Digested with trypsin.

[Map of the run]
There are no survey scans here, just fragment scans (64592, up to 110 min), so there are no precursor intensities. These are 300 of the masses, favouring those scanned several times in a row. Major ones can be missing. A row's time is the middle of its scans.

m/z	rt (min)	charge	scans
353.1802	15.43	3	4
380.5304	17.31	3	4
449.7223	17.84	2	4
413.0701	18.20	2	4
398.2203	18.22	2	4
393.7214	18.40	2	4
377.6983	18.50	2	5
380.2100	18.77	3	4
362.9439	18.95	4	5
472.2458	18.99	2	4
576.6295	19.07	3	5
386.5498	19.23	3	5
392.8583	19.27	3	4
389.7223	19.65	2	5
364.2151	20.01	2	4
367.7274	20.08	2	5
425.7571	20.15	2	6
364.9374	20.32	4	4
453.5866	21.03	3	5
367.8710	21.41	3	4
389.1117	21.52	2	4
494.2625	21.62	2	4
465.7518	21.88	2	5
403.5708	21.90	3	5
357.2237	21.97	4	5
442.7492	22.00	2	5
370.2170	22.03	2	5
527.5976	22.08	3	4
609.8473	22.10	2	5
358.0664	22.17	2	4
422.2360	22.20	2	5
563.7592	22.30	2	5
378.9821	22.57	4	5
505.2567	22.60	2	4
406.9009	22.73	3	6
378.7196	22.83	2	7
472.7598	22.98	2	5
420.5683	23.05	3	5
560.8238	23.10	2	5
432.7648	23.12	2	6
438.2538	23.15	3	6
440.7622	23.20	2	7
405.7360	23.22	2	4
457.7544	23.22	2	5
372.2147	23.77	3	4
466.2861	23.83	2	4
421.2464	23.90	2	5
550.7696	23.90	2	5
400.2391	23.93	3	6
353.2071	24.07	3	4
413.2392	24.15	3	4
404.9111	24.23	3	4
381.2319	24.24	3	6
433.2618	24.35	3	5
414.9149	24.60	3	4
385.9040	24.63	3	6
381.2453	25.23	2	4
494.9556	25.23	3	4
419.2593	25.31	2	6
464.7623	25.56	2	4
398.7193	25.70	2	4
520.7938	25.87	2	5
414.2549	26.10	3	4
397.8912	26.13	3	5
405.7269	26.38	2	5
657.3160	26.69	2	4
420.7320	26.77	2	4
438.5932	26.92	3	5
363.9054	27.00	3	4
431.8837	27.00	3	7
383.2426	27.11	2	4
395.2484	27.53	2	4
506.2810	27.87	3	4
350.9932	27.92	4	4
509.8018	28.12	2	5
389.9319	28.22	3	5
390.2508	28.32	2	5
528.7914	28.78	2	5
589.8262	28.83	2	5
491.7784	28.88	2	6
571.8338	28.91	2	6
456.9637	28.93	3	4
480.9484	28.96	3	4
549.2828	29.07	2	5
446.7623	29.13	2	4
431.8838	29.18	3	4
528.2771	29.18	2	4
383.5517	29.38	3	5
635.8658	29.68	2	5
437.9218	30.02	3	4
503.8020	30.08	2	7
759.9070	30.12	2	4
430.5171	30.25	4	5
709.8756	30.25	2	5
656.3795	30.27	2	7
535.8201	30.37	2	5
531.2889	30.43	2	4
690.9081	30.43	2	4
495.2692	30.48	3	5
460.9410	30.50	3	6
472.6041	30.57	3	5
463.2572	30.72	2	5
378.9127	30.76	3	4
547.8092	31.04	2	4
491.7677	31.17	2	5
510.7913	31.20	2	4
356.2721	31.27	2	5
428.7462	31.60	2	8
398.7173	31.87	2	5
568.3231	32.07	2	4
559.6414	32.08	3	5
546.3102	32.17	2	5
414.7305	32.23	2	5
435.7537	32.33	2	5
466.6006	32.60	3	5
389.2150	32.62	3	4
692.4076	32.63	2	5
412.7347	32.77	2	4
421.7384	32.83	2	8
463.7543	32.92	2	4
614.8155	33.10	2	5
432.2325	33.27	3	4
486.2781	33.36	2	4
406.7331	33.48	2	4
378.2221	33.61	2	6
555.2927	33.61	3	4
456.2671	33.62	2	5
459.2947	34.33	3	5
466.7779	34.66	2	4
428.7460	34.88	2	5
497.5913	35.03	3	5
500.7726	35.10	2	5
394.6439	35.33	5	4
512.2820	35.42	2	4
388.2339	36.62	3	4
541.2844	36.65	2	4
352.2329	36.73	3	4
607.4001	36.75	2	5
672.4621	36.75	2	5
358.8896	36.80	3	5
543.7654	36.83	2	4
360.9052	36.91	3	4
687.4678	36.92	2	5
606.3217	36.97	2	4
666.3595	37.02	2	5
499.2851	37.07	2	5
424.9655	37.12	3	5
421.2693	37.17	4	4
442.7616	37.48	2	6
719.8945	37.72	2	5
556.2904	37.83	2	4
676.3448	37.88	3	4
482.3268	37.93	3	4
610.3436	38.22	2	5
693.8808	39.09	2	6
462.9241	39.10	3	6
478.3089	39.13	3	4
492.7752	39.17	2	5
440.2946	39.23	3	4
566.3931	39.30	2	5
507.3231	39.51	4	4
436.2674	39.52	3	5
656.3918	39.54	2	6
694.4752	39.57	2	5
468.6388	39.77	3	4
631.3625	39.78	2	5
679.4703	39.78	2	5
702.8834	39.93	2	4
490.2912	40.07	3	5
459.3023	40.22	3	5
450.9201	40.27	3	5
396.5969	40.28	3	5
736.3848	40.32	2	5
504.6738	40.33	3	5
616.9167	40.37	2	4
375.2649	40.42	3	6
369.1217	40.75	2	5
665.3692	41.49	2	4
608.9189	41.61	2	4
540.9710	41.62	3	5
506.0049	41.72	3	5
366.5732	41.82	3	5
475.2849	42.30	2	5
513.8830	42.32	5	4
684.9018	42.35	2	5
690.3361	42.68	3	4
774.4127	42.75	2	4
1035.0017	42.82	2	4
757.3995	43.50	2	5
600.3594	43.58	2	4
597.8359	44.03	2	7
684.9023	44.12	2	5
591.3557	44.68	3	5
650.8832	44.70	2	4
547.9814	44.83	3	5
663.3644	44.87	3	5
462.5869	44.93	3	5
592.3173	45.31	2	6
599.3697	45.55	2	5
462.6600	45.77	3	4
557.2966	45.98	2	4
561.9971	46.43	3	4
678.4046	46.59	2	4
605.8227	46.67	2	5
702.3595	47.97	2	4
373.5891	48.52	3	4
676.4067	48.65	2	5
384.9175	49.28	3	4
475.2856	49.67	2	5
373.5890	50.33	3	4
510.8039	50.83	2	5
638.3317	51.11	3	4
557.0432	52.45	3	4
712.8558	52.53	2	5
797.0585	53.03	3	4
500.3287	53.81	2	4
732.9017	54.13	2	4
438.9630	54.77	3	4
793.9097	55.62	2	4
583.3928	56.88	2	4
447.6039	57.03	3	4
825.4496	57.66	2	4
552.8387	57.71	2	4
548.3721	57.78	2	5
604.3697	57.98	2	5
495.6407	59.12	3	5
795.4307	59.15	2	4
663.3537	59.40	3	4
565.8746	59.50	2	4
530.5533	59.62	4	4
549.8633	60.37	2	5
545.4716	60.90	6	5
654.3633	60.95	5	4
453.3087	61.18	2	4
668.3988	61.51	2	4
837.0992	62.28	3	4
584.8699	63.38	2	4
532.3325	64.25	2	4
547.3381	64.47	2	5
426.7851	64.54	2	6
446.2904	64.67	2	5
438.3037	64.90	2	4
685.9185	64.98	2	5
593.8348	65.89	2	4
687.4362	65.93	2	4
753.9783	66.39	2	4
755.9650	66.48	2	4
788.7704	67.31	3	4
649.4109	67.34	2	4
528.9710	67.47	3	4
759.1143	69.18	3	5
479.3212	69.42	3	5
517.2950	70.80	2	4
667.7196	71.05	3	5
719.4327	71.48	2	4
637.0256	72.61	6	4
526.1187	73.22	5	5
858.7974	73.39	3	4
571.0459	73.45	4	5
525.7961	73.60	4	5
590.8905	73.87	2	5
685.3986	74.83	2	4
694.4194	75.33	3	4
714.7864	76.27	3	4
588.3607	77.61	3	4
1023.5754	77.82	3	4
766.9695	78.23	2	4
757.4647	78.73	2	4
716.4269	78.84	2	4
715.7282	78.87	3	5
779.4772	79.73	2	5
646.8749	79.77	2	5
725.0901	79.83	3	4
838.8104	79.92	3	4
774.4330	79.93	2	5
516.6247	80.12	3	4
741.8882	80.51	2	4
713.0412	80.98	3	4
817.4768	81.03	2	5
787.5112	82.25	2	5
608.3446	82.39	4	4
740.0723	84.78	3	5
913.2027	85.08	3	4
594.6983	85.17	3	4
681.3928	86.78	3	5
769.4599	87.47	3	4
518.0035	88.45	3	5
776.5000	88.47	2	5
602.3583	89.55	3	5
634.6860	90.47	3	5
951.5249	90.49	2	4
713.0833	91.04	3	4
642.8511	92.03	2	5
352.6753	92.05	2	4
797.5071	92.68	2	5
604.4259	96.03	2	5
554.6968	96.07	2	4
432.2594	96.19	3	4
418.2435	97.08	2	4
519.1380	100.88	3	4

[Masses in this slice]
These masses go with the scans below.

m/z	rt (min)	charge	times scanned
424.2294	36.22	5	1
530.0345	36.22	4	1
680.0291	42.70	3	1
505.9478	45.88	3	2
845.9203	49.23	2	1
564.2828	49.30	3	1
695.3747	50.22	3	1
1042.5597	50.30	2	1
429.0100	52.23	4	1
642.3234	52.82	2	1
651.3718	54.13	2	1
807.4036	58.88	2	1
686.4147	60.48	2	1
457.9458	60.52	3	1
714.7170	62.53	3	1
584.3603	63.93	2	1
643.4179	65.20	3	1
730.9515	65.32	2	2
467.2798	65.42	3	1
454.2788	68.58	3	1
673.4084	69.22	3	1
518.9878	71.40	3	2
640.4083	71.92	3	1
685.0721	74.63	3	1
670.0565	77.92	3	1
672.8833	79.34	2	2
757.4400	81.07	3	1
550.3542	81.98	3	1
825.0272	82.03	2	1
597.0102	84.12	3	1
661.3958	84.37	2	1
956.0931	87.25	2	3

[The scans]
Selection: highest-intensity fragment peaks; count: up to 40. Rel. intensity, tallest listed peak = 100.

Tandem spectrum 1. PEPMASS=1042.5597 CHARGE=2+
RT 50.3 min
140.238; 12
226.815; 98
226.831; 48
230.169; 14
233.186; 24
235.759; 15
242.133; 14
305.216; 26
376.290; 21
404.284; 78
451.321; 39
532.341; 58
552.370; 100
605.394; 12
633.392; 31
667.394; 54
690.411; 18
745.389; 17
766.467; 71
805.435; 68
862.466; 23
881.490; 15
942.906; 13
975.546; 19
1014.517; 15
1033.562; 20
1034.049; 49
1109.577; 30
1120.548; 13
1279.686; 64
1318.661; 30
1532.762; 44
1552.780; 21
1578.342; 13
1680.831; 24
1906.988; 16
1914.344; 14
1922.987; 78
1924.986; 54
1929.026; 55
Likeliest peptide: (tmtpro)-VQTGDGINNDVDTK(tmtpro) - 0.99
Peaks accounted for: 305.216 whole tag | 376.290 a1 | 404.284 b1 | 451.321 y1 | 532.341 b2 | 552.370 y2 | 605.394 a3 | 633.392 b3 | 667.394 y3 | 690.411 b4 | 766.467 y4 | 805.435 b5 | 862.466 b6 | 881.490 y5 | 975.546 b7 | 1033.562 precursor-H2O²⁺ | 1034.049 precursor-NH3²⁺ | 1109.577 y7 | 1279.686 y9 | 1318.661 b10 | 1532.762 b12 | 1552.780 y12 | 1680.831 y13

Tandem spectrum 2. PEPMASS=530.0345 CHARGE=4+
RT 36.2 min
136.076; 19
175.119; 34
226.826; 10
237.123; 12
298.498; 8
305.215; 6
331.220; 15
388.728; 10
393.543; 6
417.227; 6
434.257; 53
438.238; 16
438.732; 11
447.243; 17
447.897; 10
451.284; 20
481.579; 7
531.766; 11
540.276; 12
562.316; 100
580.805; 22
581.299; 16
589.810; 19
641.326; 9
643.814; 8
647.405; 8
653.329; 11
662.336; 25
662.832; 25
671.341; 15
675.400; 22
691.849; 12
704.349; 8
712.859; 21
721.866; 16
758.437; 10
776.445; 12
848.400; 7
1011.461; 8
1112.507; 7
Likeliest peptide: (tmtpro)-EQITYVADRPGHDRR - 0.99
Peaks accounted for: 136.076 immonium Y | 175.119 y1 | 298.498 y7³⁺ | 305.215 whole tag | 331.220 y2 | 393.543 y10³⁺ | 434.257 b1 | 438.238 y7-H2O²⁺ | 438.732 y7-NH3²⁺ | 447.243 y7²⁺ | 447.897 y11³⁺ | 481.579 y12³⁺ | 531.766 y9-NH3²⁺ | 540.276 y9²⁺ | 562.316 b2 | 580.805 y10-H2O²⁺ | 581.299 y10-NH3²⁺ | 589.810 y10²⁺ | 647.405 a3 | 662.336 y11-H2O²⁺ | 662.832 y11-NH3²⁺ | 671.341 y11²⁺ | 675.400 b3 | 712.859 y12-H2O²⁺ | 721.866 y12²⁺ | 758.437 b4-H2O | 776.445 b4

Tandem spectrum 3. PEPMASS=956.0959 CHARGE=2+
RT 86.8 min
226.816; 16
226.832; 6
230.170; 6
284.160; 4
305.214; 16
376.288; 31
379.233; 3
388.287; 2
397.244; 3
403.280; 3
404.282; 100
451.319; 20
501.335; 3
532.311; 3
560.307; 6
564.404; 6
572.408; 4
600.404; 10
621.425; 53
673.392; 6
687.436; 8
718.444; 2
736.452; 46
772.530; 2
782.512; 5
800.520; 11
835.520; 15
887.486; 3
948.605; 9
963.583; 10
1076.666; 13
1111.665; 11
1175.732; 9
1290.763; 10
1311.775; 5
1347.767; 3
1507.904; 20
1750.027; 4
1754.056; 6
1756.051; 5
Likeliest peptide: (tmtpro)-VPVSIYLVN(deam)GIK(tmtpro) - 0.99
Peaks accounted for: 284.160 int. PVS | 305.214 whole tag | 376.288 a1 | 397.244 int. PVSI | 404.282 b1 | 451.319 y1 | 501.335 b2 | 560.307 int. PVSIY | 564.404 y2 | 572.408 a3 | 600.404 b3 | 621.425 y3 | 673.392 int. PVSIYL | 687.436 b4 | 718.444 y4-H2O | 736.452 y4 | 772.530 a5 | 782.512 b5-H2O | 800.520 b5 | 835.520 y5 | 948.605 y6 | 963.583 b6 | 1076.666 b7 | 1111.665 y7 | 1175.732 b8 | 1290.763 b9 | 1311.775 y9 | 1507.904 y11

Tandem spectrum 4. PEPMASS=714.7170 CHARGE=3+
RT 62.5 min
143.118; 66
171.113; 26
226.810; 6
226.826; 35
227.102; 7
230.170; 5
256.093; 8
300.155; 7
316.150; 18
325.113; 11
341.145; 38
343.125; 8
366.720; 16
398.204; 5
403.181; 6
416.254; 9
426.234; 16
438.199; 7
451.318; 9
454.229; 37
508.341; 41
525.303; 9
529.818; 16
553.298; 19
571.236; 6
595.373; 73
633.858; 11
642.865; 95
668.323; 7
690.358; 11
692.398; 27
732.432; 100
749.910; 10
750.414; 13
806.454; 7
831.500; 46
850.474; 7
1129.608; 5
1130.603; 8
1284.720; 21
Likeliest peptide: GIEGSSLDVPENIVHSGK(tmtpro) - 0.99
Peaks accounted for: 143.118 a2 | 171.113 b2 | 227.102 int. PE | 300.155 b3 | 316.150 int. SLD | 341.145 int. PEN | 366.720 y4²⁺ | 403.181 int. SSLD | 416.254 y5²⁺ | 451.318 y1 | 454.229 int. PENI | 508.341 y2 | 529.818 y7²⁺ | 553.298 int. PENIV | 595.373 y3 | 633.858 y9-H2O²⁺ | 642.865 y9²⁺ | 690.358 int. PENIVH | 692.398 y10²⁺ | 732.432 y4 | 749.910 y11²⁺ | 750.414 y11²⁺ iso1 | 806.454 y12²⁺ | 831.500 y5 | 1284.720 y9

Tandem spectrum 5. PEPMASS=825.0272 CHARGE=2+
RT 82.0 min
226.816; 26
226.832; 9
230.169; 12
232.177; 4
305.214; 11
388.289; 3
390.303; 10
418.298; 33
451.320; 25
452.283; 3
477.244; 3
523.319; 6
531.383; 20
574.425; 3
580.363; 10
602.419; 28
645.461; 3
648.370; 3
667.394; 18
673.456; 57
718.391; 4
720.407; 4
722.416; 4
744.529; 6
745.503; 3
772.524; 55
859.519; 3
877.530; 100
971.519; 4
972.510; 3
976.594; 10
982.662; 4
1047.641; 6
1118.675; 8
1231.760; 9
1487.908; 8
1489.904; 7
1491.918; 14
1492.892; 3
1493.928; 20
Likeliest peptide: (tmtpro)-LLAAVPLSEK(tmtpro) - 0.99
Peaks accounted for: 305.214 whole tag | 390.303 a1 | 418.298 b1 | 451.320 y1 | 531.383 b2 | 574.425 a3 | 580.363 y2 | 602.419 b3 | 645.461 a4 | 667.394 y3 | 673.456 b4 | 744.529 a5 | 772.524 b5 | 859.519 y5-H2O | 877.530 y5 | 976.594 y6 | 982.662 b7 | 1047.641 y7 | 1118.675 y8 | 1231.760 y9

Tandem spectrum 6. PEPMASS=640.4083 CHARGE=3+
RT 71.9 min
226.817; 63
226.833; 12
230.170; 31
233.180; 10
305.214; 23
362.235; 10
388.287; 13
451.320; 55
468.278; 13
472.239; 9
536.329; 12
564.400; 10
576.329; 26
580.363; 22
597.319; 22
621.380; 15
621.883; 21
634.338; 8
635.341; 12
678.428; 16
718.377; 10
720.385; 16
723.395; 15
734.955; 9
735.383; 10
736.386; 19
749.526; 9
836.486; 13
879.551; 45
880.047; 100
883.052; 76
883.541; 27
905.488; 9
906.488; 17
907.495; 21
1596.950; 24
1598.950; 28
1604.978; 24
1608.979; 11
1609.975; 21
Likeliest peptide: (tmtpro)-GVDFLTVK(tmtpro)K(tmtpro) - 0.90
Peaks accounted for: 305.214 whole tag | 362.235 b1 | 451.320 y1 | 576.329 b3 | 723.395 b4 | 734.955 b8²⁺ | 836.486 b5

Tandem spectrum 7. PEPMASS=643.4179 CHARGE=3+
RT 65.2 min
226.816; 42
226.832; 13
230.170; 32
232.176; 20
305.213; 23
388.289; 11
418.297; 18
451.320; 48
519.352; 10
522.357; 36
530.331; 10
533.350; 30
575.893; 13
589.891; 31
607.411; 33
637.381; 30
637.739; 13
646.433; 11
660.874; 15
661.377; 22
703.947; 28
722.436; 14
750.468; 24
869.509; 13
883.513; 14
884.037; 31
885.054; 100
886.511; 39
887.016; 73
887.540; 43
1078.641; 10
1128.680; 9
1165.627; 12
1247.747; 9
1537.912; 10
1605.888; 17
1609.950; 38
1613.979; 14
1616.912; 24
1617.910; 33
Likeliest peptide: (tmtpro)-LK(tmtpro)NTLIDAK(tmtpro) - 0.99
Peaks accounted for: 305.213 whole tag | 418.297 b1 | 451.320 y1 | 522.357 y2 | 533.350 b4²⁺ | 589.891 b5²⁺ | 637.381 y3 | 637.739 precursor-NH3³⁺ | 646.433 b6²⁺ | 703.947 b7²⁺ | 750.468 y4 | 1078.641 y7

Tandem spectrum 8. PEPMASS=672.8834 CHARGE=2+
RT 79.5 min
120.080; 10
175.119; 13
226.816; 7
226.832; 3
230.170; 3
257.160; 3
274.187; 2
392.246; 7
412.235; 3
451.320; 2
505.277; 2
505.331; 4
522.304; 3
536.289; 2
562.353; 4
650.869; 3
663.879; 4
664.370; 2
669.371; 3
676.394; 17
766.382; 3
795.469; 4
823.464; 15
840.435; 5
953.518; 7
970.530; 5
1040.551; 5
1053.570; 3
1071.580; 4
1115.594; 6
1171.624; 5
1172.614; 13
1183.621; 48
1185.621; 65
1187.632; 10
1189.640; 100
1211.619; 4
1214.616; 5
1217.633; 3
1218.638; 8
Likeliest peptide: (tmtpro)-SLGNFFTVR - 0.99
Peaks accounted for: 120.080 immonium F | 175.119 y1 | 257.160 y2-NH3 | 274.187 y2 | 392.246 b1 | 505.277 y4-NH3 | 505.331 b2 | 522.304 y4 | 562.353 b3 | 663.879 precursor-H2O²⁺ | 664.370 precursor-NH3²⁺ | 669.371 y5 | 676.394 b4 | 766.382 y6-NH3 | 795.469 a5 | 823.464 b5 | 840.435 y7 | 953.518 y8 | 970.530 b6 | 1053.570 b7-H2O | 1071.580 b7

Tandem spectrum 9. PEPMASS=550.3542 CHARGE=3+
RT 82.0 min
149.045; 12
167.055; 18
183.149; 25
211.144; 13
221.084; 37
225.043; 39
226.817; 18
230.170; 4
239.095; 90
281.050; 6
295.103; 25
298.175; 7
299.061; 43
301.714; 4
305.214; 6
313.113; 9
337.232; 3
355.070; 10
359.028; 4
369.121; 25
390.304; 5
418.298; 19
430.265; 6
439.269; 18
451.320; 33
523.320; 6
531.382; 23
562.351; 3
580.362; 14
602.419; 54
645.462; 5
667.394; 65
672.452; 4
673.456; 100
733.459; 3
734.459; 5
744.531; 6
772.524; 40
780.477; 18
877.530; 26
Same neutral mass as scan 5, at another charge and at about the same time. Shared peaks include scan 5's b2, b3, b4, b5, y1, y2, y3 and y5.
Likeliest peptide: (tmtpro)-LLAAVPLSEK(tmtpro) - 0.99
Peaks accounted for: 183.149 int. PL-CO | 211.144 int. PL | 298.175 int. PLS | 305.214 whole tag | 390.304 a1 | 418.298 b1 | 430.265 y5-H2O²⁺ | 439.269 y5²⁺ | 451.320 y1 | 531.382 b2 | 562.351 y2-H2O | 580.362 y2 | 602.419 b3 | 645.462 a4 | 667.394 y3 | 673.456 b4 | 744.531 a5 | 772.524 b5 | 780.477 y4 | 877.530 y5

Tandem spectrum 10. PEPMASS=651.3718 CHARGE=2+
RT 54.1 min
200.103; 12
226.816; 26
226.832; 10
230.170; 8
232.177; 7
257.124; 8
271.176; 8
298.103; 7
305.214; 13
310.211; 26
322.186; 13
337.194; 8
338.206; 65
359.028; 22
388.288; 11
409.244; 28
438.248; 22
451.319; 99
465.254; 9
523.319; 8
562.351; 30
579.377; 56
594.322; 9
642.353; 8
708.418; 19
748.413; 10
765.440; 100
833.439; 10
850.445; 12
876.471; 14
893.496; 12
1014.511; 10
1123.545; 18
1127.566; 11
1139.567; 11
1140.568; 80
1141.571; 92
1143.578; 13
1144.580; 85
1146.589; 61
Likeliest peptide: no peptide assigned

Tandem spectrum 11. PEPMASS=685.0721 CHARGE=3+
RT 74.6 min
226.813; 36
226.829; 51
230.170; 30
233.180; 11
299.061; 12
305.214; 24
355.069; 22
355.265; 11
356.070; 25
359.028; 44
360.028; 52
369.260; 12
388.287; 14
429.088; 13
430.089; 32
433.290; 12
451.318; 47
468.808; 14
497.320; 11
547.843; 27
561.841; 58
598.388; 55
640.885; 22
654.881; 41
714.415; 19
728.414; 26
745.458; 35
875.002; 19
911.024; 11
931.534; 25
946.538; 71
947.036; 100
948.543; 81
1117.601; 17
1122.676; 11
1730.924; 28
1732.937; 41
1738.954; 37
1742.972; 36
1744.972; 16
Likeliest peptide: (tmtpro)-K(tmtpro)QAGEWFFK(tmtpro) - 0.99
Peaks accounted for: 305.214 whole tag | 369.260 b1²⁺ | 433.290 b2²⁺ | 451.318 y1 | 468.808 b3²⁺ | 497.320 b4²⁺ | 561.841 b5²⁺ | 598.388 y2 | 654.881 b6²⁺ | 728.414 b7²⁺ | 745.458 y3 | 931.534 y4 | 1117.601 y6 | 1122.676 b5

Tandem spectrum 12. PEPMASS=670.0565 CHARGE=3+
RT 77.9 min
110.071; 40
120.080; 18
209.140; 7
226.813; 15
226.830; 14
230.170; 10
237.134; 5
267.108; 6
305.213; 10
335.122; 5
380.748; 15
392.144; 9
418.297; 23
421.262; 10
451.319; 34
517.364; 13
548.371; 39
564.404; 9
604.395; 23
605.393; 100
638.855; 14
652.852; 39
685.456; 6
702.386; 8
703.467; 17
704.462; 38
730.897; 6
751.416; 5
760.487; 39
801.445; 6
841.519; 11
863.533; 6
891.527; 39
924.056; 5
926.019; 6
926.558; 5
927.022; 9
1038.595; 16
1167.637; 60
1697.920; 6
Likeliest peptide: (tmtpro)-IVSVGMFEHVGPK(tmtpro) - 0.99
Peaks accounted for: 110.071 immonium H | 120.080 immonium F | 209.140 int. HV-CO | 237.134 int. HV | 267.108 int. EH | 305.213 whole tag | 418.297 b1 | 421.262 y5²⁺ | 451.319 y1 | 517.364 b2 | 548.371 y2 | 604.395 b3 | 605.393 y3 | 652.852 b9²⁺ | 685.456 b4-H2O | 702.386 b10²⁺ | 703.467 b4 | 704.462 y4 | 730.897 b11²⁺ | 760.487 b5 | 841.519 y5 | 863.533 a6 | 891.527 b6 | 1038.595 b7 | 1167.637 b8

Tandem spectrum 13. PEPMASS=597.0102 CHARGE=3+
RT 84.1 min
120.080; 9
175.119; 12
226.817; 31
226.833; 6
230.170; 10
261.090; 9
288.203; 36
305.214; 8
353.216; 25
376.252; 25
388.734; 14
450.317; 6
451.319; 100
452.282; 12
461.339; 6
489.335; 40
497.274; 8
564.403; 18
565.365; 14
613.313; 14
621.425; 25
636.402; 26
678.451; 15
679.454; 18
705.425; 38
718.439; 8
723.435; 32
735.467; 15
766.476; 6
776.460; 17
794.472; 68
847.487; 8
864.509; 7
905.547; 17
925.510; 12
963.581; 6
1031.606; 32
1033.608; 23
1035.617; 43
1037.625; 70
Likeliest peptide: (tmtpro)-AIFSAMENGLK(tmtpro) - 0.99
Peaks accounted for: 120.080 immonium F | 261.090 int. ME | 305.214 whole tag | 376.252 b1 | 451.319 y1 | 461.339 a2 | 489.335 b2 | 564.403 y2 | 621.425 y3 | 636.402 b3 | 705.425 b4-H2O | 718.439 y4-NH3 | 723.435 b4 | 735.467 y4 | 766.476 a5 | 776.460 b5-H2O | 794.472 b5 | 847.487 y5-NH3 | 864.509 y5 | 925.510 b6

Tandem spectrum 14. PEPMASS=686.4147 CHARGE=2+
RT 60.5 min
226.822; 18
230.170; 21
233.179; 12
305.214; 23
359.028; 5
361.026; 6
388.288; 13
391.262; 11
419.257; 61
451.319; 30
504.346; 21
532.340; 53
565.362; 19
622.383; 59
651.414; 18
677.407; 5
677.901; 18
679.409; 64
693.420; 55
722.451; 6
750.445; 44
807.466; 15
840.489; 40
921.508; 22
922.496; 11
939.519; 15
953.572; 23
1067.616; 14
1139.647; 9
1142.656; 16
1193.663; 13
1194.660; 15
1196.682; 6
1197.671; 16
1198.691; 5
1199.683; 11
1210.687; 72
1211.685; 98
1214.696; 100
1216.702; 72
Likeliest peptide: (tmtpro)-NLFAGNK(tmtpro) - 0.99
Peaks accounted for: 305.214 whole tag | 391.262 a1 | 419.257 b1 | 451.319 y1 | 504.346 a2 | 532.340 b2 | 565.362 y2 | 622.383 y3 | 651.414 a3 | 677.407 precursor-H2O²⁺ | 677.901 precursor-NH3²⁺ | 679.409 b3 | 693.420 y4 | 722.451 a4 | 750.445 b4 | 807.466 b5 | 840.489 y5 | 921.508 b6 | 953.572 y6

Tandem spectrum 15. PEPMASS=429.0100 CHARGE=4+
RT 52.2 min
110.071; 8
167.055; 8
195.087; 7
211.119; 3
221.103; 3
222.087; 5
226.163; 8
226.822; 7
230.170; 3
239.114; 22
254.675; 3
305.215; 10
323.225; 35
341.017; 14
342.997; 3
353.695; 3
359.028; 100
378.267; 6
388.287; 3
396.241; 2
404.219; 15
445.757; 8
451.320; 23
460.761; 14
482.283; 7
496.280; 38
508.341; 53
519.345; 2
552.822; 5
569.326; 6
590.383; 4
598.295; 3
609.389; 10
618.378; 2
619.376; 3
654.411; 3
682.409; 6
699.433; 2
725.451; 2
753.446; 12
Likeliest peptide: (tmtpro)-THYTLALTGK(tmtpro) - 0.98
Peaks accounted for: 110.071 immonium H | 226.163 y1²⁺ | 254.675 y2²⁺ | 305.215 whole tag | 353.695 b3²⁺ | 378.267 a1 | 404.219 b4²⁺ | 451.320 y1 | 460.761 b5²⁺ | 496.280 b6²⁺ | 508.341 y2 | 552.822 b7²⁺ | 609.389 y3

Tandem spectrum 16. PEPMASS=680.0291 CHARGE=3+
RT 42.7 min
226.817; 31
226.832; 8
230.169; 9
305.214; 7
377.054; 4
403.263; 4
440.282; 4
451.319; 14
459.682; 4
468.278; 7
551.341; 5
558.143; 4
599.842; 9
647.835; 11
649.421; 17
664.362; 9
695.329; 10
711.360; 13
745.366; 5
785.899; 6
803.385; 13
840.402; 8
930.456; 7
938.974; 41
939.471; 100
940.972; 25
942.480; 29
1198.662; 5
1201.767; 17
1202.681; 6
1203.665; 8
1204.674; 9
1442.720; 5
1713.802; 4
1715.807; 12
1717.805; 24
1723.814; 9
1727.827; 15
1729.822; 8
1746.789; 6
Likeliest peptide: (tmtpro)-YQDETYERPTK(tmtpro) - 0.99
Peaks accounted for: 305.214 whole tag | 403.263 y4²⁺ | 440.282 a1 | 451.319 y1 | 468.278 b1 | 599.842 y7²⁺ | 649.421 y3 | 664.362 y8²⁺ | 695.329 b8²⁺ | 711.360 b3 | 785.899 y10²⁺ | 840.402 b4 | 1198.662 y7 | 1442.720 y9

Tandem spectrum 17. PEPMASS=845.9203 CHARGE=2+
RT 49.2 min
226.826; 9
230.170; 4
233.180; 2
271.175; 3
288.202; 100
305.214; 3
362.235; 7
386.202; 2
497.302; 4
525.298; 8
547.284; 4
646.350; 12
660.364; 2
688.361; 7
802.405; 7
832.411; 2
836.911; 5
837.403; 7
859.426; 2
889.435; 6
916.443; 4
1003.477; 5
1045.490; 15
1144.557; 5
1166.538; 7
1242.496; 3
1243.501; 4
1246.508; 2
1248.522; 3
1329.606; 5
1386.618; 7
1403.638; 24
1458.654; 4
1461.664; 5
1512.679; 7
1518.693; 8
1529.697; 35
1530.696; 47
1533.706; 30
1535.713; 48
Likeliest peptide: (tmtpro)-GYYNGGEVGSDIR - 0.99
Peaks accounted for: 271.175 y2-NH3 | 288.202 y2 | 305.214 whole tag | 362.235 b1 | 386.202 y3-NH3 | 497.302 a2 | 525.298 b2 | 547.284 y5 | 646.350 y6 | 660.364 a3 | 688.361 b3 | 802.405 b4 | 832.411 y8 | 836.911 precursor-H2O²⁺ | 837.403 precursor-NH3²⁺ | 859.426 b5 | 889.435 y9 | 916.443 b6 | 1003.477 y10 | 1045.490 b7 | 1144.557 b8 | 1166.538 y11 | 1329.606 y12 | 1386.618 b11-NH3 | 1403.638 b11

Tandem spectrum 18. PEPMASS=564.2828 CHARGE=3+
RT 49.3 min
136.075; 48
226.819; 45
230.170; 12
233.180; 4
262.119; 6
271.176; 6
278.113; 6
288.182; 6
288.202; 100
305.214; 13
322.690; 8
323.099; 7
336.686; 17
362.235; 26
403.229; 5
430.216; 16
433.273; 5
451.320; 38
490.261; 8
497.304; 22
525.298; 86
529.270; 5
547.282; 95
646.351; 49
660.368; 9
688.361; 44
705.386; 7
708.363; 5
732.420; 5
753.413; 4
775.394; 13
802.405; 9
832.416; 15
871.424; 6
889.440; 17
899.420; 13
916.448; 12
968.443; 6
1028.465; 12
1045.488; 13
Same neutral mass as scan 17, in a different charge state and at about the same time. The peaks in common include that scan's b4, b6, b7, y2, y5, y6, y8 and y9.
Likeliest peptide: (tmtpro)-GYYNGGEVGSDIR - 0.99
Peaks accounted for: 136.075 immonium Y | 271.176 y2-NH3 | 278.113 int. YN | 288.202 y2 | 305.214 whole tag | 362.235 b1 | 403.229 y3 | 490.261 y4 | 497.304 a2 | 525.298 b2 | 529.270 y5-H2O | 547.282 y5 | 646.351 y6 | 660.368 a3 | 688.361 b3 | 775.394 y7 | 802.405 b4 | 832.416 y8 | 871.424 y9-H2O | 889.440 y9 | 899.420 b6-NH3 | 916.448 b6 | 1028.465 b7-NH3 | 1045.488 b7

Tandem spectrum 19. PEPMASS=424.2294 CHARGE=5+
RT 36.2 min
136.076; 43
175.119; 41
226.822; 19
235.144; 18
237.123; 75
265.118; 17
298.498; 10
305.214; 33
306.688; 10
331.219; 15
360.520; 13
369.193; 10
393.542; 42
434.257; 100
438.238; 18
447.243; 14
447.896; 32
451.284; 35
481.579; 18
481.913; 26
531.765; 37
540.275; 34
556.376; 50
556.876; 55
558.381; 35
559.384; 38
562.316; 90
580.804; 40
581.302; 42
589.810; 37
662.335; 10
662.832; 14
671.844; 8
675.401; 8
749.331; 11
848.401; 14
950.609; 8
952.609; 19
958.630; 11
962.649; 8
The same neutral mass as scan 2, at another charge and at about the same time. The peaks in common include scan 2's y2, y7²⁺, y7³⁺, y9²⁺, y10²⁺, y10³⁺, y11³⁺ and y12³⁺.
Likeliest peptide: (tmtpro)-EQITYVADRPGHDRR - 0.99
Peaks accounted for: 136.076 immonium Y | 175.119 y1 | 237.123 int. TY-CO | 265.118 int. TY | 298.498 y7³⁺ | 305.214 whole tag | 331.219 y2 | 360.520 y9³⁺ | 369.193 y6²⁺ | 393.542 y10³⁺ | 434.257 b1 | 438.238 y7-H2O²⁺ | 447.243 y7²⁺ | 447.896 y11³⁺ | 481.579 y12³⁺ | 481.913 y12³⁺ iso1 | 531.765 y9-NH3²⁺ | 540.275 y9²⁺ | 562.316 b2 | 580.804 y10-H2O²⁺ | 581.302 y10-NH3²⁺ | 589.810 y10²⁺ | 662.335 y11-H2O²⁺ | 662.832 y11-NH3²⁺ | 675.401 b3

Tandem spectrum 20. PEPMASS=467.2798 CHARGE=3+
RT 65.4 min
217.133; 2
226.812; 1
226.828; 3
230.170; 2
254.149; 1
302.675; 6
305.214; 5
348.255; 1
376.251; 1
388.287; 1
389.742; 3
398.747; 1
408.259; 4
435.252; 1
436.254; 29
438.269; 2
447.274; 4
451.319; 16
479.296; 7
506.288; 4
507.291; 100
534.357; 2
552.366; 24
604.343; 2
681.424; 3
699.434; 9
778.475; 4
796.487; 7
Likeliest peptide: (tmtpro)-MAPPFTK(tmtpro) - 0.99
Peaks accounted for: 305.214 whole tag | 389.742 y4-H2O²⁺ | 398.747 y4²⁺ | 408.259 a1 | 436.254 b1 | 438.269 y5-H2O²⁺ | 447.274 y5²⁺ | 451.319 y1 | 479.296 a2 | 507.291 b2 | 534.357 y2-H2O | 552.366 y2 | 604.343 b3 | 681.424 y3-H2O | 699.434 y3 | 778.475 y4-H2O | 796.487 y4

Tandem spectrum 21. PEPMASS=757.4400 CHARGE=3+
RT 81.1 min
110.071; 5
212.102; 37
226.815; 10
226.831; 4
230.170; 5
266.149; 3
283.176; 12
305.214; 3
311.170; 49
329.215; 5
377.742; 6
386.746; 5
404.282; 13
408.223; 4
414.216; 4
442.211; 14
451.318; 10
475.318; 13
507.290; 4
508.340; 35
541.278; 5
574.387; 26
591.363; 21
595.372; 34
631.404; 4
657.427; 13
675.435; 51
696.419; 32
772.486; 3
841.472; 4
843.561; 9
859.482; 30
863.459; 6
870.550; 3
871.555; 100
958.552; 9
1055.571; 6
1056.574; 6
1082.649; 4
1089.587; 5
Likeliest peptide: (tmtpro)-VAVTPVPNVMVYTSGK(tmtpro) - 0.99
Peaks accounted for: 212.102 int. PN | 305.214 whole tag | 311.170 int. VPN | 404.282 b1 | 408.223 int. PVPN | 442.211 int. PNVM | 451.318 y1 | 475.318 b2 | 507.290 int. PVPNV | 508.340 y2 | 541.278 int. PNVMV | 574.387 b3 | 595.372 y3 | 657.427 b4-H2O | 675.435 b4 | 696.419 y4 | 772.486 b5 | 841.472 y5-H2O | 843.561 a6 | 859.482 y5 | 871.555 b6 | 958.552 y6 | 1082.649 b8 | 1089.587 y7

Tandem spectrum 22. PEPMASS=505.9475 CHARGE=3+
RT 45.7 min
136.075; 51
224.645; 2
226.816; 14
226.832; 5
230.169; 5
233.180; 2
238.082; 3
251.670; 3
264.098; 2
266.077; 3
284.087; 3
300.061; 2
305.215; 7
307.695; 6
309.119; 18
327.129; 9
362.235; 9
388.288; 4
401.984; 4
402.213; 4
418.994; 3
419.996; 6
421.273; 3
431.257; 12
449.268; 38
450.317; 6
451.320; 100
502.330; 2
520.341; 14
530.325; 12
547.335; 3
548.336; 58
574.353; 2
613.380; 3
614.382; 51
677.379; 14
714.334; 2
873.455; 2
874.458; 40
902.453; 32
Likeliest peptide: unidentified

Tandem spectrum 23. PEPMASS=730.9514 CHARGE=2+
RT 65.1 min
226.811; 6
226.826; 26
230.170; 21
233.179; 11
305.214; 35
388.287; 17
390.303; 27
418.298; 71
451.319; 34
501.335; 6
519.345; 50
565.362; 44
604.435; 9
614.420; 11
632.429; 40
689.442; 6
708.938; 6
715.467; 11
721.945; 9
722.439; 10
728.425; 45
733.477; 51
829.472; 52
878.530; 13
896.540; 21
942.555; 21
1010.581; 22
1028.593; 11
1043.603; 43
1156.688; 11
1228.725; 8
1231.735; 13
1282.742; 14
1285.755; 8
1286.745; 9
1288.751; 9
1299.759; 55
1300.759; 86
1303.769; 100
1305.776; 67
Likeliest peptide: (tmtpro)-LTLTYNK(tmtpro) - 0.99
Peaks accounted for: 305.214 whole tag | 390.303 a1 | 418.298 b1 | 451.319 y1 | 501.335 b2-H2O | 519.345 b2 | 565.362 y2 | 604.435 a3 | 614.420 b3-H2O | 632.429 b3 | 715.467 b4-H2O | 721.945 precursor-H2O²⁺ | 722.439 precursor-NH3²⁺ | 728.425 y3 | 733.477 b4 | 829.472 y4 | 878.530 b5-H2O | 896.540 b5 | 942.555 y5 | 1010.581 b6 | 1043.603 y6

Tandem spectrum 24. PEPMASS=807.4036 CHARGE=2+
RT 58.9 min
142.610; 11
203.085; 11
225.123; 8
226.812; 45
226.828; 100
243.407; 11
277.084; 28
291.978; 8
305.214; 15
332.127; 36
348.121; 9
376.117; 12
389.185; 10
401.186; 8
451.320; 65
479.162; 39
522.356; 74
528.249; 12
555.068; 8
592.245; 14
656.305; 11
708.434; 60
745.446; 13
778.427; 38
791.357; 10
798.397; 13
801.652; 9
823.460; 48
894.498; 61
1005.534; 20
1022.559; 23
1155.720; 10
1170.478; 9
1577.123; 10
Likeliest peptide: MAEM(ox)IQADWAK(tmtpro) - 0.98
Peaks accounted for: 203.085 b2 | 277.084 int. EM(ox) | 305.214 whole tag | 332.127 b3 | 348.121 int. AEM(ox) | 389.185 int. M(ox)IQ | 451.320 y1 | 479.162 b4 | 522.356 y2 | 528.249 b5-CH4SO | 592.245 b5 | 656.305 b6-CH4SO | 708.434 y3 | 798.397 precursor-H2O²⁺ | 823.460 y4 | 894.498 y5 | 1005.534 y6-NH3 | 1022.559 y6

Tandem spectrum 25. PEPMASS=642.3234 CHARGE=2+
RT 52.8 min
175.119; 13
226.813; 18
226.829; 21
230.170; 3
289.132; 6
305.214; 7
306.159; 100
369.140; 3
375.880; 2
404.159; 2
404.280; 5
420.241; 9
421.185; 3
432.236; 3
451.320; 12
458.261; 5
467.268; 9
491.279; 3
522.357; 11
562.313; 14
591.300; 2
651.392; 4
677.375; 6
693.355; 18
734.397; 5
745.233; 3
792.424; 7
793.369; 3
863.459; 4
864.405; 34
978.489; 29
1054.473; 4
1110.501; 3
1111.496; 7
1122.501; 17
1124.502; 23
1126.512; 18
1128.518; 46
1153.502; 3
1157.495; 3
Likeliest peptide: (tmtpro)-DAAMVADMR - 0.99
Peaks accounted for: 175.119 y1 | 289.132 y2-NH3 | 305.214 whole tag | 306.159 y2 | 404.159 y3-NH3 | 420.241 b1 | 421.185 y3 | 491.279 b2 | 562.313 b3 | 693.355 b4 | 792.424 b5 | 793.369 y7 | 863.459 b6 | 864.405 y8 | 978.489 b7

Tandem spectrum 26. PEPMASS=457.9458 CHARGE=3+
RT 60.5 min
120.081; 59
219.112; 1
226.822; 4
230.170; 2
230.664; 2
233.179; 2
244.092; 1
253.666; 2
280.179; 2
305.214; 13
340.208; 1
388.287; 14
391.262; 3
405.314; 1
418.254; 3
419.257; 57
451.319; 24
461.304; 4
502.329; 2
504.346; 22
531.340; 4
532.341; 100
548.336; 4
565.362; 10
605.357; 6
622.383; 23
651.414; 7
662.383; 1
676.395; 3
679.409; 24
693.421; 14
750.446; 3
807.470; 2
The same neutral mass as scan 14, at another charge and at about the same time. Shared peaks include scan 14's b2, b3, b4, b5, y1, y2, y3 and y4.
Likeliest peptide: (tmtpro)-NLFAGNK(tmtpro) - 0.99
Peaks accounted for: 120.081 immonium F | 219.112 int. FA | 305.214 whole tag | 391.262 a1 | 419.257 b1 | 451.319 y1 | 504.346 a2 | 532.341 b2 | 548.336 y2-NH3 | 565.362 y2 | 605.357 y3-NH3 | 622.383 y3 | 651.414 a3 | 662.383 b3-NH3 | 676.395 y4-NH3 | 679.409 b3 | 693.421 y4 | 750.446 b4 | 807.470 b5

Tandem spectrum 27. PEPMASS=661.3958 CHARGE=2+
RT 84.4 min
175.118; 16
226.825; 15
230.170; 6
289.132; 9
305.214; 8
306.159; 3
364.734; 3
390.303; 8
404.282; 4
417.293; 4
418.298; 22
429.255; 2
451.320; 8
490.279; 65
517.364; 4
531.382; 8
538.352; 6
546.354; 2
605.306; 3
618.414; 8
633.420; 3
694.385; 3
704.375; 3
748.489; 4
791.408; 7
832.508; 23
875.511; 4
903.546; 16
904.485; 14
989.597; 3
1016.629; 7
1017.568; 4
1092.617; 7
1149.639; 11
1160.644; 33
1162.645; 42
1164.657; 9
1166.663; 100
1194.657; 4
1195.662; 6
Likeliest peptide: (tmtpro)-LLSVDALMR - 0.99
Peaks accounted for: 175.118 y1 | 289.132 y2-NH3 | 305.214 whole tag | 306.159 y2 | 390.303 a1 | 418.298 b1 | 490.279 y4 | 531.382 b2 | 605.306 y5 | 618.414 b3 | 704.375 y6 | 791.408 y7 | 832.508 b5 | 903.546 b6 | 904.485 y8 | 1016.629 b7

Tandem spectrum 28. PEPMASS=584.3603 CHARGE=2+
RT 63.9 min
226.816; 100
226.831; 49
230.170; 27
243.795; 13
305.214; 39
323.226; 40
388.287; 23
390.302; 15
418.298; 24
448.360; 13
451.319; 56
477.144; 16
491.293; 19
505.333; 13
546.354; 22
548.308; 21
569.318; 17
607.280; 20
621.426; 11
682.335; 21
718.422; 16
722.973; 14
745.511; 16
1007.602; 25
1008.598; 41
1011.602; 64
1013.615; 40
Likeliest peptide: no peptide assigned

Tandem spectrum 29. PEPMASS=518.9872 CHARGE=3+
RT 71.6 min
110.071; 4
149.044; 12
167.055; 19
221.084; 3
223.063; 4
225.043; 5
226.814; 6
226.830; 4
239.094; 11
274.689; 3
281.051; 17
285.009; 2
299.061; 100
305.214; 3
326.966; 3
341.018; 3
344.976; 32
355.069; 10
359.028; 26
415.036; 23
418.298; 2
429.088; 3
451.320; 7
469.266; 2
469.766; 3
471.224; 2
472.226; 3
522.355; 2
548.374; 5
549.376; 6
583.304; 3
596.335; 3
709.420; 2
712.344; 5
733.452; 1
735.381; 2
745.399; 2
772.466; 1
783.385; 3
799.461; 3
Likeliest peptide: (tmtpro)-SGFLIPNAK(tmtpro) - 0.90
Peaks accounted for: 305.214 whole tag | 451.320 y1 | 522.355 y2 | 596.335 b3 | 709.420 b4 | 733.452 y4

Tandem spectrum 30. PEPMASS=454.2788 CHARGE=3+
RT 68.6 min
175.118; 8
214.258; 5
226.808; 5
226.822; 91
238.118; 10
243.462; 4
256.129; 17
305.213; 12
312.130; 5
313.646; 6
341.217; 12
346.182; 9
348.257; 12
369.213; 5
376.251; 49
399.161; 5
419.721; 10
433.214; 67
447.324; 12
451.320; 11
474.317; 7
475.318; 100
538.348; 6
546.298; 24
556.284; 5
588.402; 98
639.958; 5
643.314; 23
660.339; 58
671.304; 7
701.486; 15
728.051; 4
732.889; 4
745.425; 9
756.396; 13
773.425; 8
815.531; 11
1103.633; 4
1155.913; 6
Likeliest peptide: (tmtpro)-AVLLNLSNGR - 0.99
Peaks accounted for: 175.118 y1 | 305.213 whole tag | 341.217 int. LLN | 346.182 y3 | 348.257 a1 | 376.251 b1 | 433.214 y4 | 447.324 a2 | 475.318 b2 | 546.298 y5 | 588.402 b3 | 643.314 y6-NH3 | 660.339 y6 | 701.486 b4 | 756.396 y7-NH3 | 773.425 y7 | 815.531 b5

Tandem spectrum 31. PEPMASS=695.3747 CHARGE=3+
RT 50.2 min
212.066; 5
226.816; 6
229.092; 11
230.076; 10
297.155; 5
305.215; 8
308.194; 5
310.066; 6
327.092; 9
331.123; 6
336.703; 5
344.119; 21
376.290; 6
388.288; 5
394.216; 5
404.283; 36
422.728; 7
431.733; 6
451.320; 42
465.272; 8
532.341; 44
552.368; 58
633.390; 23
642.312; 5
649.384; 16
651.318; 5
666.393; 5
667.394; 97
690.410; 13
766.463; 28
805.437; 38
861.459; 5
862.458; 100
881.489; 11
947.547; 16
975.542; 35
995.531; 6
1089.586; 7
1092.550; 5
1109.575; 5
Same neutral mass as scan 1, at another charge and at about the same time. Recurring here: scan 1's b6, b7, y1, y2, y3, y4, y5 and y7.
Likeliest peptide: (tmtpro)-VQTGDGINNDVDTK(tmtpro) - 0.99
Peaks accounted for: 229.092 int. NN | 230.076 int. ND | 305.215 whole tag | 331.123 int. TGDG | 344.119 int. NND | 376.290 a1 | 404.283 b1 | 451.320 y1 | 532.341 b2 | 552.368 y2 | 633.390 b3 | 649.384 y3-H2O | 667.394 y3 | 690.410 b4 | 766.463 y4 | 805.437 b5 | 862.458 b6 | 881.489 y5 | 947.547 a7 | 975.542 b7 | 995.531 y6 | 1089.586 b8 | 1092.550 y7-NH3 | 1109.575 y7

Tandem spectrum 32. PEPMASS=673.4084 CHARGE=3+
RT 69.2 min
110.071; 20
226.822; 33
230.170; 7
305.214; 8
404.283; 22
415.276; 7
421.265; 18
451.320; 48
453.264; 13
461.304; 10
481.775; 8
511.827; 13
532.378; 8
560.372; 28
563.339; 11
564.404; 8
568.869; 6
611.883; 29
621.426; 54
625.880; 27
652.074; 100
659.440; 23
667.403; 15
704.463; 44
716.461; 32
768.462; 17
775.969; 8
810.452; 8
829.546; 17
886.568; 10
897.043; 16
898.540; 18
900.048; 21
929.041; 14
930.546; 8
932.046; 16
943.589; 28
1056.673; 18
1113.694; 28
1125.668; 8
Likeliest peptide: (tmtpro)-VGVVGIGGLGHM(ox)GIK(tmtpro) - 0.99
Peaks accounted for: 110.071 immonium H | 305.214 whole tag | 404.283 b1 | 421.265 y5-CH4SO²⁺ | 451.320 y1 | 453.264 y5²⁺ | 461.304 b2 | 481.775 y6²⁺ | 532.378 a3 | 560.372 b3 | 564.404 y2 | 621.426 y3 | 625.880 b11²⁺ | 652.074 precursor-CH4SO³⁺ | 659.440 b4 | 667.403 precursor-H2O³⁺ | 704.463 y4-CH4SO | 716.461 b5 | 768.462 y4 | 829.546 b6 | 886.568 b7 | 898.540 y6-CH4SO | 943.589 b8 | 1056.673 b9 | 1113.694 b10 | 1125.668 y9-CH4SO

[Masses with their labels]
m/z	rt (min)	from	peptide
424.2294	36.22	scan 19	(tmtpro)-EQITYVADRPGHDRR
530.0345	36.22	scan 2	(tmtpro)-EQITYVADRPGHDRR
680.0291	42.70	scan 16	(tmtpro)-YQDETYERPTK(tmtpro)
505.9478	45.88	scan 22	not assigned
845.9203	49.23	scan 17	(tmtpro)-GYYNGGEVGSDIR
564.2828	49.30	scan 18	(tmtpro)-GYYNGGEVGSDIR
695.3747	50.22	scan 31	(tmtpro)-VQTGDGINNDVDTK(tmtpro)
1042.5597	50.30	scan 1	(tmtpro)-VQTGDGINNDVDTK(tmtpro)
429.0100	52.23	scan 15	(tmtpro)-THYTLALTGK(tmtpro)
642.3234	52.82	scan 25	(tmtpro)-DAAMVADMR
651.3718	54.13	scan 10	not assigned
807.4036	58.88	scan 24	MAEM(ox)IQADWAK(tmtpro)
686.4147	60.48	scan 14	(tmtpro)-NLFAGNK(tmtpro)
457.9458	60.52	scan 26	(tmtpro)-NLFAGNK(tmtpro)
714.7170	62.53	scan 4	GIEGSSLDVPENIVHSGK(tmtpro)
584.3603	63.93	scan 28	not assigned
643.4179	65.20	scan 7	(tmtpro)-LK(tmtpro)NTLIDAK(tmtpro)
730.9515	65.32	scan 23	(tmtpro)-LTLTYNK(tmtpro)
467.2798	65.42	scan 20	(tmtpro)-MAPPFTK(tmtpro)
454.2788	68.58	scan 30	(tmtpro)-AVLLNLSNGR
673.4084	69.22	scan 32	(tmtpro)-VGVVGIGGLGHM(ox)GIK(tmtpro)
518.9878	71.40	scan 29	(tmtpro)-SGFLIPNAK(tmtpro)
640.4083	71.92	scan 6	(tmtpro)-GVDFLTVK(tmtpro)K(tmtpro)
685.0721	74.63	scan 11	(tmtpro)-K(tmtpro)QAGEWFFK(tmtpro)
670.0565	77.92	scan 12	(tmtpro)-IVSVGMFEHVGPK(tmtpro)
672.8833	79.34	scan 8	(tmtpro)-SLGNFFTVR
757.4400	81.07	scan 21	(tmtpro)-VAVTPVPNVMVYTSGK(tmtpro)
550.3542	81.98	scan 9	(tmtpro)-LLAAVPLSEK(tmtpro)
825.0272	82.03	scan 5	(tmtpro)-LLAAVPLSEK(tmtpro)
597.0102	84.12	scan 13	(tmtpro)-AIFSAMENGLK(tmtpro)
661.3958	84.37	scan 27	(tmtpro)-LLSVDALMR
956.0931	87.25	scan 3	(tmtpro)-VPVSIYLVN(deam)GIK(tmtpro)